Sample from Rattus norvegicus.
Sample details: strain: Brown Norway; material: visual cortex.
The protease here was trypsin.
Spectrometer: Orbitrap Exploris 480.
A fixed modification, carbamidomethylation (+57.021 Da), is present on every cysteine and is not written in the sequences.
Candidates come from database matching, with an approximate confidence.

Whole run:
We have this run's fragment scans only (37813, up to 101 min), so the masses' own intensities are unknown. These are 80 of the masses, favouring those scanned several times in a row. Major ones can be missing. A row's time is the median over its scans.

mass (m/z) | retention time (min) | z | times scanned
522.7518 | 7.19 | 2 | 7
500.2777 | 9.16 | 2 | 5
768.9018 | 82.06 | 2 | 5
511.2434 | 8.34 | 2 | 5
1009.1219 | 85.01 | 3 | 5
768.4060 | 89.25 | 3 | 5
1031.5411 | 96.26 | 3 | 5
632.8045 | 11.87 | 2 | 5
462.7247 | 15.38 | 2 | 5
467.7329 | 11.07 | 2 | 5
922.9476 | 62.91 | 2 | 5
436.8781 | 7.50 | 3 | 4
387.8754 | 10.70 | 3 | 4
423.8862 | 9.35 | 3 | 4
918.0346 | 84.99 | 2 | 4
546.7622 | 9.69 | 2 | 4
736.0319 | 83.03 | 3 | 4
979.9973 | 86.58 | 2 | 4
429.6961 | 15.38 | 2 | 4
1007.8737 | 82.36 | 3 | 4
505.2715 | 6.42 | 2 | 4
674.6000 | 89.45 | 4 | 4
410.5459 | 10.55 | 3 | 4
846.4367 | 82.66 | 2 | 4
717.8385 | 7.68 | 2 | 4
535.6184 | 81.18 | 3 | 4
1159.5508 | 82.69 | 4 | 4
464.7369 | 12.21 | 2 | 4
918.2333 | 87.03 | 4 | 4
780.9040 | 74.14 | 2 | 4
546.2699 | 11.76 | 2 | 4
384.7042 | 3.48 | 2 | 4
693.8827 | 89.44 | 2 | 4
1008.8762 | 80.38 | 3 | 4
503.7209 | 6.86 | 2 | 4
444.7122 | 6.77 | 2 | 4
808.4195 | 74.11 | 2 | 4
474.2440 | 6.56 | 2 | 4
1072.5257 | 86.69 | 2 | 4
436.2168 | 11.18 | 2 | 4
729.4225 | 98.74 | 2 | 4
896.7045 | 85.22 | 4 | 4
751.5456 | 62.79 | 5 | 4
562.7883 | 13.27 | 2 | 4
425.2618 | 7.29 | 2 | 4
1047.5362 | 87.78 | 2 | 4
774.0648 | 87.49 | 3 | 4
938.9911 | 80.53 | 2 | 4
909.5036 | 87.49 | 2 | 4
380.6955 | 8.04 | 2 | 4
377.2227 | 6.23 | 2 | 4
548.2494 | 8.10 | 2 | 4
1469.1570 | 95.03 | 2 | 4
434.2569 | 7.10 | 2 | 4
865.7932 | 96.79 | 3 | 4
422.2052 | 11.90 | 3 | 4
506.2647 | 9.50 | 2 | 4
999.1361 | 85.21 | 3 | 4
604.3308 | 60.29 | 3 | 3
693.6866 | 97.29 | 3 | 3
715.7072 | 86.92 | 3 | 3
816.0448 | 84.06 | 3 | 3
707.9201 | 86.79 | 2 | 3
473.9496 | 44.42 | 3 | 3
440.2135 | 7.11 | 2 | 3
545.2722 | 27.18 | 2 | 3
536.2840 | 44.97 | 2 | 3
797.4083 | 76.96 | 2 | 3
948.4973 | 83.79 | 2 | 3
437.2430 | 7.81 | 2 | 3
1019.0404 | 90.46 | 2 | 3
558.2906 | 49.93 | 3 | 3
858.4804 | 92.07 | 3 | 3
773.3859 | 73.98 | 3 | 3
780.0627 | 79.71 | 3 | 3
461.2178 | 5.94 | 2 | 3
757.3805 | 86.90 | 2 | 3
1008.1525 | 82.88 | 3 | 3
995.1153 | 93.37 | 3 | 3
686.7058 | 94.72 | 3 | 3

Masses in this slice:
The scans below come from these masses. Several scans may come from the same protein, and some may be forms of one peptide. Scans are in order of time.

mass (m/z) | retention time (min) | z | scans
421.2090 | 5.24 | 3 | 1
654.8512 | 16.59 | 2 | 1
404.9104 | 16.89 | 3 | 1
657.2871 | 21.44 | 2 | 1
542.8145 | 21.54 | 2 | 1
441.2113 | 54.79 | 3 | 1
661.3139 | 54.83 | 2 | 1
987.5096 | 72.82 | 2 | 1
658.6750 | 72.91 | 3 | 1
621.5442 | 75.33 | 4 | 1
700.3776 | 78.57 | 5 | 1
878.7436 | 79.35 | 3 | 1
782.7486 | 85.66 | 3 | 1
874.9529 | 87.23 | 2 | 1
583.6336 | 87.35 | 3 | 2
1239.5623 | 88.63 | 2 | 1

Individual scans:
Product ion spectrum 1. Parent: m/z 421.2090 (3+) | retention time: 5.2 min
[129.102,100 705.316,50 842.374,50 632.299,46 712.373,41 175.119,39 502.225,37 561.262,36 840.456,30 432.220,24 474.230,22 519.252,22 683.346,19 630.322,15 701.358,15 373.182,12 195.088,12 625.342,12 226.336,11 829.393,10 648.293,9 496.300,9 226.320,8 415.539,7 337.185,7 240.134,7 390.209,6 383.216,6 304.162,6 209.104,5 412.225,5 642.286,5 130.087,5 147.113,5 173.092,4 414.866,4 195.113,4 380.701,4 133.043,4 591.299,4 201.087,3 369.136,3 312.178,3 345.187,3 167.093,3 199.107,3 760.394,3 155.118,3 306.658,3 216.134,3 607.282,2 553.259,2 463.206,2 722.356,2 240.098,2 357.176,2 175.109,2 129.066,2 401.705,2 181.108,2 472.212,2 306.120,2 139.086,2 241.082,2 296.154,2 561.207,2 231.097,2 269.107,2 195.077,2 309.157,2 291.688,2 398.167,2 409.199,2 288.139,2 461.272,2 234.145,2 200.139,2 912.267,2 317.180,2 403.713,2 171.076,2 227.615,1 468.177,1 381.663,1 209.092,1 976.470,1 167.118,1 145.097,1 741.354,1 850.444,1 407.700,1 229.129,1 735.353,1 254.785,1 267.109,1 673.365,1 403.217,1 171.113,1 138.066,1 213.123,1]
Top candidate: RESEKAEQER
How sure: 99%
Alternatives: none in contention
Identified fragments: 175.119 y1+, 304.162 y2+, 306.658 b5-H2O++, 345.187 a3+, 373.182 b3+, 380.701 y6++, 432.220 y3+, 474.230 a4+, 502.225 b4+, 553.259 y9++, 561.262 y4+, 630.322 b5+, 632.299 y5+, 673.365 a6+, 683.346 b6-H2O+, 701.358 b6+, 760.394 y6+, 976.470 y8+

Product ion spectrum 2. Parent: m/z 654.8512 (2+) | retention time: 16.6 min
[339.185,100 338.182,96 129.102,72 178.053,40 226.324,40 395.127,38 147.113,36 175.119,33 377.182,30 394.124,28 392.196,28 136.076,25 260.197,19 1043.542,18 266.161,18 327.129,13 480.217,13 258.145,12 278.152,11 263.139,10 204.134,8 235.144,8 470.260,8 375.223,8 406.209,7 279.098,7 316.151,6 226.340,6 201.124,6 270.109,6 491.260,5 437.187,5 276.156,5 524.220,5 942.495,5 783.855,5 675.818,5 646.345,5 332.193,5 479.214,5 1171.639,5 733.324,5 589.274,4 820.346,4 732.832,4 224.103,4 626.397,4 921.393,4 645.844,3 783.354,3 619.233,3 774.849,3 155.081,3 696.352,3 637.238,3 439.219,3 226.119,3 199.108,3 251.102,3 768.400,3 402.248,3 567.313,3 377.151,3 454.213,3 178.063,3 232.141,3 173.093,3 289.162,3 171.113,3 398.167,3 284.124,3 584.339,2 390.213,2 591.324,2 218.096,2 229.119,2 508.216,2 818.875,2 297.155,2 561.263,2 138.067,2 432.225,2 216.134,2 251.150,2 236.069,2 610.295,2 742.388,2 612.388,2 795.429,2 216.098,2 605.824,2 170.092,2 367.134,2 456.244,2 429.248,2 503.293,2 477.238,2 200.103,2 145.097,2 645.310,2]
Top candidate: HKTFVEKYEK
How sure: 99%
Alternatives: none in contention
Identified fragments: 129.102 y1-H2O+, 136.076 immonium Y, 147.113 y1+, 258.145 y2-H2O+, 266.161 b2+, 276.156 y2+, 439.219 y3+, 567.313 y4+, 645.844 p-H2O++, 646.345 p-H2O++ M+1, 696.352 y5+, 742.388 b6+, 795.429 y6+, 942.495 y7+, 1043.542 y8+, 1171.639 y9+

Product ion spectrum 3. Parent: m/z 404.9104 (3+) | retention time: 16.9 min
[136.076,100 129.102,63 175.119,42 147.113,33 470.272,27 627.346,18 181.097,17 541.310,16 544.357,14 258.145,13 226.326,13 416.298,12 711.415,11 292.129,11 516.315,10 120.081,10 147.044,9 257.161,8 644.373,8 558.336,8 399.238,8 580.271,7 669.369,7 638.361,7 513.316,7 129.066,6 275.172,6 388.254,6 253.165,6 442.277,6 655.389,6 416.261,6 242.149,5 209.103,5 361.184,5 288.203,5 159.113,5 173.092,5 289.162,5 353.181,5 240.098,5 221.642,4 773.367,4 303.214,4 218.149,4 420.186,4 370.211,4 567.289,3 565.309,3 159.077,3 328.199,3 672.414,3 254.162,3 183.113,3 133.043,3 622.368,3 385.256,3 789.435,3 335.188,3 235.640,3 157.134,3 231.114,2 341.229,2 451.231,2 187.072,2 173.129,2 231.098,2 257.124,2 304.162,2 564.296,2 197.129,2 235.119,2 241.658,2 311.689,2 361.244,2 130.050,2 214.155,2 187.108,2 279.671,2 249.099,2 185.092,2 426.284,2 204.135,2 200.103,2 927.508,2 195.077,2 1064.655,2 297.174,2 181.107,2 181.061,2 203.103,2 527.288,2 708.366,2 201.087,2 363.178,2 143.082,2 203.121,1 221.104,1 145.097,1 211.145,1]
Top candidate: LRAEAQQLRK
How sure: 99%
Alternatives: none in contention
Identified fragments: 129.102 y1-H2O+, 147.113 y1+, 235.640 b4++, 253.165 b2-NH3+, 303.214 y2+, 328.199 y5-NH3++, 335.188 b6++, 341.229 b3+, 370.211 internal QQL, 399.238 p-NH3+++, 416.298 y3+, 442.277 a4+, 470.272 b4+, 513.316 a5+, 541.310 b5+, 544.357 y4+, 655.389 y5-NH3+, 669.369 b6+, 672.414 y5+

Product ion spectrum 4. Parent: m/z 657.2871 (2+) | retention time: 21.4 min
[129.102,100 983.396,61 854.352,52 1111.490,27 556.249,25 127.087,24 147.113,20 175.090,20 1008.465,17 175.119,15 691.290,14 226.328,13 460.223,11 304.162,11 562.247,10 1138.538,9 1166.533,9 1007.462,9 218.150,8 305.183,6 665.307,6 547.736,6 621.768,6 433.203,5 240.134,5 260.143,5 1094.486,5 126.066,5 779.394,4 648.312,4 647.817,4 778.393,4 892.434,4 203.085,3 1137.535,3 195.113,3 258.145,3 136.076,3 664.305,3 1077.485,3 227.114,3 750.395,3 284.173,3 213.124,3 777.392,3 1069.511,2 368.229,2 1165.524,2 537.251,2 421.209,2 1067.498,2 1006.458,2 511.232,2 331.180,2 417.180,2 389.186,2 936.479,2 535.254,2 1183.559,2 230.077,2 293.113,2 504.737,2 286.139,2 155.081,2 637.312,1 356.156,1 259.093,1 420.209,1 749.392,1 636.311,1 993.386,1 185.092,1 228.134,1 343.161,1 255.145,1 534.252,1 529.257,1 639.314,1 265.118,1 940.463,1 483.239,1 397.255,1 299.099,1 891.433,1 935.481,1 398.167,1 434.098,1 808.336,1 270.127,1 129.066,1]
Top candidate: AMKEYEEEER
How sure: 99%
Alternatives: none in contention
Identified fragments: 136.076 immonium Y, 175.090 a2+, 175.119 y1+, 203.085 b2+, 240.134 internal KE-H2O, 258.145 internal KE, 259.093 internal EE, 260.143 internal MK, 265.118 internal EY-CO, 293.113 internal EY, 304.162 y2+, 331.180 b3+, 389.186 internal MKE, 421.209 internal KEY, 433.203 y3+, 460.223 b4+, 547.736 y8-NH3++, 556.249 y8++, 562.247 y4+, 621.768 y9++, 691.290 y5+, 854.352 y6+, 983.396 y7+, 993.386 b8-NH3+, 1111.490 y8+
Likely co-fragmented peptide: SREYQLNDSAK/2 at m/z 655.82, with 147.113 y1+, 218.150 y2+, 305.183 y3+, 420.209 y4+, 534.252 y5+, 664.305 b5+, 777.392 b6+, 891.433 b7+, 1006.458 b8+, 1067.498 y9+

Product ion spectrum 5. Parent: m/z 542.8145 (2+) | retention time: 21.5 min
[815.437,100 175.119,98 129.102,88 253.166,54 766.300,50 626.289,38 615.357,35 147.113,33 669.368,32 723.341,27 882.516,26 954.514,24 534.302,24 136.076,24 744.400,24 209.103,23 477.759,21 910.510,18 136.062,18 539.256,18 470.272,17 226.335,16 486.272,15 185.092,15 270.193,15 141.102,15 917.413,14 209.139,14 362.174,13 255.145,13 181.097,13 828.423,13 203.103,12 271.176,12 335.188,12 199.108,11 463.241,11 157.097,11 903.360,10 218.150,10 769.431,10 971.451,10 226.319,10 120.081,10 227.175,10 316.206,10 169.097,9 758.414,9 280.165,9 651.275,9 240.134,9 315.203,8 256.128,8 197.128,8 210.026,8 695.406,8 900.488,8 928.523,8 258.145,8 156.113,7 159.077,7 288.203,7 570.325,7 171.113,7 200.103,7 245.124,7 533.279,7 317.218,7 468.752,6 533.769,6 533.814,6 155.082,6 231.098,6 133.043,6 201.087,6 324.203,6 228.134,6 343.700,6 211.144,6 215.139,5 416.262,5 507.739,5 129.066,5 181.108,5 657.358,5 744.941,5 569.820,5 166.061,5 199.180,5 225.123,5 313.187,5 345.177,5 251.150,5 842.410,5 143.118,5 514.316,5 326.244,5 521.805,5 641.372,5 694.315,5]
Relative to scan 3, the neutral mass is about 128.09 Da lighter. Recurring here: that scan's b4+, b6+ and b6++. Shifted by that mass: scan 3's y2+ to 175.119 (y1+ here), y3+ to 288.203 (y2+ here), y4+ to 416.262 (y3+ here).
Top candidate: LRAEAQQLR
How sure: 99%
Alternatives: none in contention
Identified fragments: 175.119 y1+, 253.166 b2-NH3+, 270.193 b2+, 271.176 y2-NH3+, 288.203 y2+, 324.203 b3-NH3+, 335.188 b6++, 416.262 y3+, 470.272 b4+, 477.759 y8-NH3++, 486.272 y8++, 533.814 p-H2O++, 534.302 p-NH3++, 615.357 y5+, 641.372 a6+, 669.368 b6+, 744.400 y6+, 815.437 y7+, 882.516 a8+, 910.510 b8+, 954.514 y8-NH3+

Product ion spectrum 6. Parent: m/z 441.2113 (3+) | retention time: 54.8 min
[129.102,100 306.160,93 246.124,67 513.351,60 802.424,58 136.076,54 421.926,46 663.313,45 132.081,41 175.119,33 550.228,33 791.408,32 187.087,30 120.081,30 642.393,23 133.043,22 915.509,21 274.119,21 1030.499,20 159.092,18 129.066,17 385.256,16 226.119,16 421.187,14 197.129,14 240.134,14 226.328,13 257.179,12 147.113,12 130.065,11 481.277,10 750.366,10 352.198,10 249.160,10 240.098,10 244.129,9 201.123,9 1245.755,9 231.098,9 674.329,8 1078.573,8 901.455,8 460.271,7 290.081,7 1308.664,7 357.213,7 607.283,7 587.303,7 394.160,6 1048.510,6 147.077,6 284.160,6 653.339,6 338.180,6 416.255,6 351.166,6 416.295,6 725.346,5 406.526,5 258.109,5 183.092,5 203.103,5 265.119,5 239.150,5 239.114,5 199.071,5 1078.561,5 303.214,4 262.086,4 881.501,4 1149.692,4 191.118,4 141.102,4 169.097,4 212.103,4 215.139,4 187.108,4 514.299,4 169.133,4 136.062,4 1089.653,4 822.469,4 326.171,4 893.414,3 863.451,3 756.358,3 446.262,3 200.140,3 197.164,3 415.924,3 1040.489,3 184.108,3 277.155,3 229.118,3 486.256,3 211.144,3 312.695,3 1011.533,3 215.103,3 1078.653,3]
Top candidate: SWEQKLEDMR
How sure: 99%
Alternatives: none in contention
Identified fragments: 159.092 immonium W, 175.119 y1+, 246.124 a2+, 274.119 b2+, 306.160 y2+, 421.187 y3+, 486.256 internal KLED, 550.228 y4+, 663.313 y5+, 791.408 y6+, 1030.499 y8-H2O+, 1048.510 y8+
Likely co-fragmented peptide: VDKITEYLCEPLRK/4 at m/z 441.74, with 147.113 y1+, 215.103 b2+, 303.214 y2+, 416.295 y3+, 513.351 y4+, 642.393 y5+, 802.424 y6+, 915.509 y7+, 1078.573 y8+, 1308.664 y10+

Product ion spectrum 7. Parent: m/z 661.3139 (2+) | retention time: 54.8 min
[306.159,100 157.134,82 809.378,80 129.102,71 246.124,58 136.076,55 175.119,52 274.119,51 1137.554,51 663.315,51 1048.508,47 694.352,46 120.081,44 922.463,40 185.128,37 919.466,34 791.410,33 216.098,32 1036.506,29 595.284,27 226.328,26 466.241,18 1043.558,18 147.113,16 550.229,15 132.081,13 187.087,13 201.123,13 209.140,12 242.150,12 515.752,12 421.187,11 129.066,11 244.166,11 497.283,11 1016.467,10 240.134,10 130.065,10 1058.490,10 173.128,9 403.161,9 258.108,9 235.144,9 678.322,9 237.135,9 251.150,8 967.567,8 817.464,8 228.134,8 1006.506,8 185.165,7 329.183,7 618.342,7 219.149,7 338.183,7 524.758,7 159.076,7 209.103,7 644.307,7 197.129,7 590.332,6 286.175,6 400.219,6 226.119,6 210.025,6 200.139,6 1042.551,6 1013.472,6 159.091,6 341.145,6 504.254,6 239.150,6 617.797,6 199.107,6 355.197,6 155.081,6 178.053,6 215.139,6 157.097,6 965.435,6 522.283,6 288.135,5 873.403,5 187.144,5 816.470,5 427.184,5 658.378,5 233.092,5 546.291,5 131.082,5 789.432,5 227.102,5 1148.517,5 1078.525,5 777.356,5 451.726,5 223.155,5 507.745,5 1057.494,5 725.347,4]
Same neutral mass as scan 6, in a different charge state and at about the same time. Recurring here: scan 6's b2+, y1+, y2+, y3+, y4+, y5+, y6+ and y8+.
Top candidate: SWEQKLEDMR
How sure: 99%
Alternatives: none in contention
Identified fragments: 159.091 immonium W, 175.119 y1+, 246.124 a2+, 274.119 b2+, 306.159 y2+, 403.161 b3+, 421.187 y3+, 451.726 y7-NH3++, 515.752 y8-H2O++, 524.758 y8++, 550.229 y4+, 617.797 y9++, 663.315 y5+, 791.410 y6+, 919.466 y7+, 1016.467 b8+, 1048.508 y8+

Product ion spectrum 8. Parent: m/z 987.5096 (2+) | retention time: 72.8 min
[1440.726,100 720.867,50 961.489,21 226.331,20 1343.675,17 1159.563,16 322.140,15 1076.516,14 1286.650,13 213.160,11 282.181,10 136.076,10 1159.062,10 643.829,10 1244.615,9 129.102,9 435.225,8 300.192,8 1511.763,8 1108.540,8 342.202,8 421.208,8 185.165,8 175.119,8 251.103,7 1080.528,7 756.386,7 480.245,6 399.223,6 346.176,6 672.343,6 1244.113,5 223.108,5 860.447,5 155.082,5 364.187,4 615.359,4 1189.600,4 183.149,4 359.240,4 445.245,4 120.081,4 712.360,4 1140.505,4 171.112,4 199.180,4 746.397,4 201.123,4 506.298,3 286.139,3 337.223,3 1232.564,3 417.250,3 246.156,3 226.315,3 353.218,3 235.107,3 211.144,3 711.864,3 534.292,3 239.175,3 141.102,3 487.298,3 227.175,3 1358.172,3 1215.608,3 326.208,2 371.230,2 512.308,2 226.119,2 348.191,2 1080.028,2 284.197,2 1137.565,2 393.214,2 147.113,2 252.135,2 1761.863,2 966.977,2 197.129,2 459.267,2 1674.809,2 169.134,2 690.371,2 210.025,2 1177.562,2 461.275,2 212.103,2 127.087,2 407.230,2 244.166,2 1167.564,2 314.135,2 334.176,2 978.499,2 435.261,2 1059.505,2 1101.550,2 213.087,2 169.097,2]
Top candidate: VLSYAPGPLDTNMQQLAR
How sure: 99%
Alternatives: none in contention
Identified fragments: 127.087 internal PG-CO, 136.076 immonium Y, 141.102 internal AP-CO, 155.082 internal PG, 169.097 internal AP, 175.119 y1+, 183.149 internal PL-CO, 185.165 a2+, 201.123 internal LS, 211.144 internal PL, 213.160 b2+, 223.108 internal SY-CO, 226.119 internal APG, 235.107 internal YA, 246.156 y2+, 251.103 internal SY, 252.135 internal PGP, 282.181 b3-H2O+, 300.192 b3+, 322.140 internal SYA, 346.176 internal LSY-H2O, 359.240 y3+, 364.187 internal LSY, 435.225 internal LSYA, 445.245 b4-H2O+, 480.245 internal PGPLD, 487.298 y4+, 506.298 a5+, 534.292 b5+, 615.359 y5+, 643.829 y11++, 672.343 y12++, 711.864 y13-H2O++, 712.360 y13-NH3++, 720.867 y13++, 746.397 y6+, 756.386 y14++, 860.447 y7+, 961.489 y8+, 978.499 p-H2O++, 1076.516 y9+, 1189.600 y10+, 1286.650 y11+, 1343.675 y12+, 1440.726 y13+, 1511.763 y14+, 1761.863 y16+

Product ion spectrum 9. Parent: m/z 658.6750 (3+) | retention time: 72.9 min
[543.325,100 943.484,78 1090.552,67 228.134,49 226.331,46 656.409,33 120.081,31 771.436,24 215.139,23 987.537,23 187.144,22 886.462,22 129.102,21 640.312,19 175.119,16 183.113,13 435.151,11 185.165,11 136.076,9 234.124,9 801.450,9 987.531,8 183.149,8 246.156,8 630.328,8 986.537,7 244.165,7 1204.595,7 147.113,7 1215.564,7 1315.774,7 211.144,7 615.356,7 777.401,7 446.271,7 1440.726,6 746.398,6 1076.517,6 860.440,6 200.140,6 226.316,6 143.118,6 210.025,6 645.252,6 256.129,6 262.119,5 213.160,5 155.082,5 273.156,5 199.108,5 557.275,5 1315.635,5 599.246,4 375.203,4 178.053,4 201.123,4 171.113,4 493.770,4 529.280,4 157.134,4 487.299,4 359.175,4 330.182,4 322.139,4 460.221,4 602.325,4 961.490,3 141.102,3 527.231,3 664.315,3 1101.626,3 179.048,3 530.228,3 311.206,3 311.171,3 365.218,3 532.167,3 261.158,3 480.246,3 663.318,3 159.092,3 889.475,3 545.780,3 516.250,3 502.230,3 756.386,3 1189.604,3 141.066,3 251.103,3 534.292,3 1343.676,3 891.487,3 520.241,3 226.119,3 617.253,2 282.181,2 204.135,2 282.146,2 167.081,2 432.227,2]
The same neutral mass as scan 8, in a different charge state and at about the same time. Shared peaks include that scan's y6+, y7+, y8+, y9+, y10+, y12+, y13+ and y14++.
Top candidate: VLSYAPGPLDTNMQQLAR
How sure: 99%
Alternatives: none in contention
Identified fragments: 136.076 immonium Y, 175.119 y1+, 185.165 a2+, 213.160 b2+, 246.156 y2+, 282.181 b3-H2O+, 487.299 y4+, 534.292 b5+, 615.356 y5+, 746.398 y6+, 756.386 y14++, 860.440 y7+, 943.484 y8-H2O+, 961.490 y8+, 1076.517 y9+, 1189.604 y10+, 1343.676 y12+, 1440.726 y13+
Likely co-fragmented peptide: LNFGDDIPSALR/2 at m/z 659.34, with 228.134 b2+, 375.203 b3+, 432.227 b4+, 446.271 y4+, 543.325 y5+, 656.409 y6+, 771.436 y7+, 886.462 y8+, 1090.552 y10+, 1204.595 y11+

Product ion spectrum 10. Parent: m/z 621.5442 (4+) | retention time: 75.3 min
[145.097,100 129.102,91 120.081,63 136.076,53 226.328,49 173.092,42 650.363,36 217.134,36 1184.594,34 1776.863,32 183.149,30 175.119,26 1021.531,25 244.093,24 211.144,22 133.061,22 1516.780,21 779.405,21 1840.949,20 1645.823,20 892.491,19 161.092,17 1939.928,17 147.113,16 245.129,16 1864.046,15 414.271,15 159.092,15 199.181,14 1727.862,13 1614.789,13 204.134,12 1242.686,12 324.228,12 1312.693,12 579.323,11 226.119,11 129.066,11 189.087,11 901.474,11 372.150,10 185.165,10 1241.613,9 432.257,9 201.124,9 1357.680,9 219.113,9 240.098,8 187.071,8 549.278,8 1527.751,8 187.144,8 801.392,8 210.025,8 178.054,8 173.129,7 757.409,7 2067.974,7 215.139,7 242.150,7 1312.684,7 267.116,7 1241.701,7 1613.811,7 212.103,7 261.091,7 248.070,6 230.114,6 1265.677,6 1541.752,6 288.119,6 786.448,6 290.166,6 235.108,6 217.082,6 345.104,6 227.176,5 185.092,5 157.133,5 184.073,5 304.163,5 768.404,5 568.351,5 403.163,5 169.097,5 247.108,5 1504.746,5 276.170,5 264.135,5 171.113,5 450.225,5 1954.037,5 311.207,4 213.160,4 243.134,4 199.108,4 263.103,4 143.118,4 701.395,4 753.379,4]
Top candidate: TADQQYMEGFKYELEAFKER
How sure: 99%
Alternatives: none in contention
Identified fragments: 120.081 immonium F, 136.076 immonium Y, 145.097 a2+, 173.092 b2+, 175.119 y1+, 187.071 internal AD, 215.139 internal EL-CO, 219.113 internal AF, 243.134 internal EL, 244.093 internal DQ, 261.091 internal ME, 276.170 internal FK, 288.119 b3+, 290.166 y4++, 304.163 y2+, 372.150 internal DQQ, 432.257 y3+, 549.278 y13+++, 579.323 y4+, 650.363 y5+, 779.405 y6+, 892.491 y7+, 1021.531 y8+, 1184.594 y9+, 1312.693 y10+, 1516.780 y12+, 1645.823 y13+, 1776.863 y14+, 1939.928 y15+, 2067.974 y16+
Likely co-fragmented peptide: TSPFPILLSFENHVDSPKQQAK/4 at m/z 621.58, with 147.113 y1+, 189.087 b2+, 786.448 y7+, 901.474 y8+, 1527.751 y13+, 1614.789 y14+, 1727.862 y15+, 1840.949 y16+, 1954.037 y17+

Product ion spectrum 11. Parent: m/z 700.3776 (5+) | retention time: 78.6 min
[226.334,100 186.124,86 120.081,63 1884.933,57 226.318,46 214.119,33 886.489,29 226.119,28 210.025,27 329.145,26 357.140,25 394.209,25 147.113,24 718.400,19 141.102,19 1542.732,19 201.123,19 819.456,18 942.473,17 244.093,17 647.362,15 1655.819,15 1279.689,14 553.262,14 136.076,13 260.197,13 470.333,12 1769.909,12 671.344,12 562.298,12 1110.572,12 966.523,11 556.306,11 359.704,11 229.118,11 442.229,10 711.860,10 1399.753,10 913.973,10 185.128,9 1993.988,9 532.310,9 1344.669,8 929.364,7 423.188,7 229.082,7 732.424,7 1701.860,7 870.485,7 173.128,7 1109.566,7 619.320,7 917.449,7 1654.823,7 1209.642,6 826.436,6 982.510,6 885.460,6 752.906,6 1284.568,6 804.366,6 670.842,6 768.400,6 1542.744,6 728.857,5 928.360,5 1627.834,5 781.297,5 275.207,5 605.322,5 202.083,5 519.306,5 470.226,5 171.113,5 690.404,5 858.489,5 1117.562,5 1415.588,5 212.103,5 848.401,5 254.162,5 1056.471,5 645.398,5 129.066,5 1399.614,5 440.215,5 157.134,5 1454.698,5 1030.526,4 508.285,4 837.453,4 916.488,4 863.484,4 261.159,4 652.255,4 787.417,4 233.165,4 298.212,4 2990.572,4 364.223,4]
Top candidate: unassigned

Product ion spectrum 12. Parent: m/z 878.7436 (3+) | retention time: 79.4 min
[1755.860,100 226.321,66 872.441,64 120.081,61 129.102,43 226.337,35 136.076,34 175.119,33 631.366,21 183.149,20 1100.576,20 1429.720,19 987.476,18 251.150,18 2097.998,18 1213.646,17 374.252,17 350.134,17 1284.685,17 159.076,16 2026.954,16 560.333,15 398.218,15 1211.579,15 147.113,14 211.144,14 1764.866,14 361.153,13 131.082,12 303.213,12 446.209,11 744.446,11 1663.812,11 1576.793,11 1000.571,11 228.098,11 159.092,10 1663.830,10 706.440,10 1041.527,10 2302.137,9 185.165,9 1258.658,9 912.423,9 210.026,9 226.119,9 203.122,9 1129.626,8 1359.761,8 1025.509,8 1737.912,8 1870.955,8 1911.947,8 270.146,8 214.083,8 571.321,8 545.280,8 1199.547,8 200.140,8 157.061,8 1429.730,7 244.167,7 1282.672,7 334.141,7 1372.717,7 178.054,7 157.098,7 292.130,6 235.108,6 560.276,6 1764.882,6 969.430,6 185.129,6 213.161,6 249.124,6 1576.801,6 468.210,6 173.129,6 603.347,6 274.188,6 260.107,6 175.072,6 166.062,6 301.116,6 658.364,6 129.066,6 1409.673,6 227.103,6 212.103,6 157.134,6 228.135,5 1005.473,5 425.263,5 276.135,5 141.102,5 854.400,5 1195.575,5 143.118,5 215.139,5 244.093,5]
Top candidate: ASSSGFADFTSFGNEEQQLAWAKR
How sure: 99%
Alternatives: none in contention
Identified fragments: 120.081 immonium F, 131.082 a2+, 159.076 b2+, 159.092 immonium W, 175.119 y1+, 228.098 b3-H2O+, 276.135 internal GFA, 292.130 internal SGF, 301.116 internal GNE, 303.213 y2+, 334.141 internal FAD, 374.252 y3+, 560.333 y4+, 631.366 y5+, 744.446 y6+, 1000.571 y8+, 1005.473 y17-NH3++, 1129.626 y9+, 1258.658 y10+, 1372.717 y11+, 1429.720 y12+, 1576.793 y13+, 1663.812 y14+, 1764.866 y15+, 1911.947 y16+, 2026.954 y17+, 2097.998 y18+

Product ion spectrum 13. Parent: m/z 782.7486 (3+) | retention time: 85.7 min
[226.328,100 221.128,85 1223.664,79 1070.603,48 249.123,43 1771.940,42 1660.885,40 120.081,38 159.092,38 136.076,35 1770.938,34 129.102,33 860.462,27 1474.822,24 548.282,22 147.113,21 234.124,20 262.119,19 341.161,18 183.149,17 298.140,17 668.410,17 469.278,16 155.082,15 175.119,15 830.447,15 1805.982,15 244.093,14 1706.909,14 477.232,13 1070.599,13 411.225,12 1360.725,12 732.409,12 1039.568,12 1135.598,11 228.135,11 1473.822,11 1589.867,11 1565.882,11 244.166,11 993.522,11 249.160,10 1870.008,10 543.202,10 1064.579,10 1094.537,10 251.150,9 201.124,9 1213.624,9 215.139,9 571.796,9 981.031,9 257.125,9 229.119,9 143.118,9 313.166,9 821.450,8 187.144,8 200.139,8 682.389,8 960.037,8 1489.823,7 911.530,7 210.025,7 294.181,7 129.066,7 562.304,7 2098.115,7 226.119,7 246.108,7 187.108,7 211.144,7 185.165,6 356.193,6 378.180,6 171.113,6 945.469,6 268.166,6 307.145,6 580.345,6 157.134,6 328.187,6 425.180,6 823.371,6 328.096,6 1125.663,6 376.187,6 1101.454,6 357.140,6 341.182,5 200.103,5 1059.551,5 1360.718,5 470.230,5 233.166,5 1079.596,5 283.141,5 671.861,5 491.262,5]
Top candidate: TFLDVPAELHPESLEPLSPVR
How sure: 90%
Alternatives: none in contention
Identified fragments: 120.081 immonium F, 175.119 y1+, 221.128 a2+, 249.123 b2+, 268.166 internal VPA, 298.140 internal PAE, 328.187 internal LDV, 376.187 internal FLD, 411.225 internal PAEL, 477.232 b4+, 548.282 internal PAELH, 668.410 y6+, 671.861 y12-H2O++, 1223.664 y11+, 1360.725 y12+, 1770.938 y16+, 1771.940 y16+ M+1, 1870.008 y17+, 2098.115 y19+
Likely co-fragmented peptide: KTPESFLGPNAALVDLDSLVSRPGPTPPGAK/4 at m/z 783.67, with 147.113 y1+, 469.278 y5+, 821.450 y9+, 1064.579 y11+, 1213.624 b12+, 1706.909 y17+, 1805.982 y18+

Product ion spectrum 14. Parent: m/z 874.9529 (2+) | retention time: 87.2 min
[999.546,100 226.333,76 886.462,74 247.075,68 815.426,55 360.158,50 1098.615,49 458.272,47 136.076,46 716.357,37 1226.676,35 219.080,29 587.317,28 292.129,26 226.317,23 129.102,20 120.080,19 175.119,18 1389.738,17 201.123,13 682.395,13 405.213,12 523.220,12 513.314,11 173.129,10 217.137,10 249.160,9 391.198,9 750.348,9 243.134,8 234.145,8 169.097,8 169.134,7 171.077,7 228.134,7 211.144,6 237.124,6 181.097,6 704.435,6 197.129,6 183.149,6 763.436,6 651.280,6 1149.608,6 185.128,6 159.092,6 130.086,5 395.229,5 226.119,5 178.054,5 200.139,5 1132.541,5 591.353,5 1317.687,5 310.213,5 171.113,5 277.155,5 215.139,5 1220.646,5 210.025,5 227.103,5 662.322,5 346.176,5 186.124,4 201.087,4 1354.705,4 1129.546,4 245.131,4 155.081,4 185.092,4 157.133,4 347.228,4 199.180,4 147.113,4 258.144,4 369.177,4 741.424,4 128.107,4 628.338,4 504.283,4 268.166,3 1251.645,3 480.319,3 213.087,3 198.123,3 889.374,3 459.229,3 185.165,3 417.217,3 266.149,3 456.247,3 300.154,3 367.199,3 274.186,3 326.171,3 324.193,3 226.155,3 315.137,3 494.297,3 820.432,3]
Top candidate: DMLYQVLAVEEPSVR
How sure: 90%
Alternatives: none in contention
Identified fragments: 136.076 immonium Y, 157.133 internal LA-CO, 171.113 internal AV, 175.119 y1+, 185.092 internal PS, 185.128 internal LA, 200.139 internal QV-CO, 217.137 internal ML-CO, 219.080 a2+, 227.103 internal EP, 228.134 internal QV, 245.131 internal ML, 247.075 b2+, 249.160 internal LY-CO, 274.186 y2+, 277.155 internal LY, 292.129 internal YQ, 300.154 internal AVE, 360.158 b3+, 391.198 internal YQV, 405.213 internal LYQ, 458.272 y4+, 504.283 internal LYQV, 523.220 b4+, 587.317 y5+, 651.280 b5+, 716.357 y6+, 750.348 b6+, 815.426 y7+, 886.462 y8+, 999.546 y9+, 1098.615 y10+, 1226.676 y11+, 1389.738 y12+

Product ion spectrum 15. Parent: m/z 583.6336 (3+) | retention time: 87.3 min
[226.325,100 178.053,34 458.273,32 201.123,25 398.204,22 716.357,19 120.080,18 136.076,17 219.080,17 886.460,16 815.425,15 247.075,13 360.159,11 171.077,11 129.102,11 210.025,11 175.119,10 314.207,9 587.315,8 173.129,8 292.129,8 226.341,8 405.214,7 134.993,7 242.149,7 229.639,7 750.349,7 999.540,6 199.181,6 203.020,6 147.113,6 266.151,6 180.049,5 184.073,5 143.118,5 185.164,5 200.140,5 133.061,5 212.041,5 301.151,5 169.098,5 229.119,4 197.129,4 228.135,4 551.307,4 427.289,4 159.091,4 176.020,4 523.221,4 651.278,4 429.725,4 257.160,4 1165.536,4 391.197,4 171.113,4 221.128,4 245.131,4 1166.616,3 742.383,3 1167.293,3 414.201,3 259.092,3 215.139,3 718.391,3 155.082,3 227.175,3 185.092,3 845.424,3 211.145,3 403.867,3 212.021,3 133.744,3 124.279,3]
Same neutral mass as scan 14, in a different charge state and at about the same time. Recurring here: scan 14's b6+, y1+, y4+, y5+, y6+, y7+, y8+ and y9+.
Top candidate: DMLYQVLAVEEPSVR
How sure: 99%
Alternatives: none in contention
Identified fragments: 136.076 immonium Y, 175.119 y1+, 219.080 a2+, 221.128 y4-NH3++, 229.639 y4++, 247.075 b2+, 257.160 y2-NH3+, 360.159 b3+, 391.197 internal YQV, 405.214 internal LYQ, 458.273 y4+, 523.221 b4+, 587.315 y5+, 651.278 b5+, 716.357 y6+, 750.349 b6+, 815.425 y7+, 845.424 b7-H2O+, 886.460 y8+, 999.540 y9+

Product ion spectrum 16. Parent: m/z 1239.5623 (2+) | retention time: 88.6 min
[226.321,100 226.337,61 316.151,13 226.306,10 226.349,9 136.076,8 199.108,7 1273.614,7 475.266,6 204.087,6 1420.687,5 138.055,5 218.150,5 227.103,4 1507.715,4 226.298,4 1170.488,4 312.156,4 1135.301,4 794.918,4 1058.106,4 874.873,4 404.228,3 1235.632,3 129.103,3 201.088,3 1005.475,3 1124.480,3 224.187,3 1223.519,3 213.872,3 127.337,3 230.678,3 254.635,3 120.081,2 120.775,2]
Against scan 12, the neutral mass is about 156.10 Da lighter. Shifted by that mass: scan 12's y3+ to 218.150 (y2+ here), y4+ to 404.228 (y3+ here), y5+ to 475.266 (y4+ here), y12+ to 1273.614 (y11+ here), y13+ to 1420.687 (y12+ here).
Top candidate: ASSSGFADFTSFGNEEQQLAWAK
How sure: 90%
Alternatives: none in contention
Identified fragments: 120.081 immonium F, 129.103 y1-H2O+, 218.150 y2+, 404.228 y3+, 475.266 y4+, 1273.614 y11+, 1420.687 y12+, 1507.715 y13+

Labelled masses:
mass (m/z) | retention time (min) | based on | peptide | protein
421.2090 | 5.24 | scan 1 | RESEKAEQER | Eps15l1
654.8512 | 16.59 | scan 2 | HKTFVEKYEK | Cdc37
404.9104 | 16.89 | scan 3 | LRAEAQQLRK | Cdc37
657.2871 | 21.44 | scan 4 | AMKEYEEEER | Cdc37
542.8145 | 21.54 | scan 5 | LRAEAQQLR | Cdc37
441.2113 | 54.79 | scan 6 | SWEQKLEDMR | Cdc37
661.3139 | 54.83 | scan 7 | SWEQKLEDMR | Cdc37
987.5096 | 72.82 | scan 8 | VLSYAPGPLDTNMQQLAR | Spr
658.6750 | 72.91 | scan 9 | VLSYAPGPLDTNMQQLAR | Spr
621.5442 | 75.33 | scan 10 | TADQQYMEGFKYELEAFKER | Cdc37
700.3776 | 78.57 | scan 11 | unknown | -
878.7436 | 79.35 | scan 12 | ASSSGFADFTSFGNEEQQLAWAKR | Eps15l1
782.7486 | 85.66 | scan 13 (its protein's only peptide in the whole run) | TFLDVPAELHPESLEPLSPVR | Ppp1r3g (rests on one peptide)
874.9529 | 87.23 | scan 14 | DMLYQVLAVEEPSVR | Spr
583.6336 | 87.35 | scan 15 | DMLYQVLAVEEPSVR | Spr
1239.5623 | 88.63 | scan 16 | ASSSGFADFTSFGNEEQQLAWAK | Eps15l1

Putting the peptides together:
- Scans 1, 12 and 16: 3 peptides of Epidermal growth factor receptor substrate 15-like 1 (Eps15l1, A0A8I6A726). These scans cover residues 868-900 of its 925 residues.
- Scans 2, 3, 4, 5, 6, 7 and 10: 6 peptides of Hsp90 co-chaperone Cdc37 (Cdc37, Q63692). These scans cover residues 85-94, 98-107, 149-158, 244-263 and 275-284 of its 379 residues.
- Scans 8, 9, 14 and 15: 2 peptides of Sepiapterin reductase (Spr, P18297). These scans cover residues 179-211 of its 262 residues.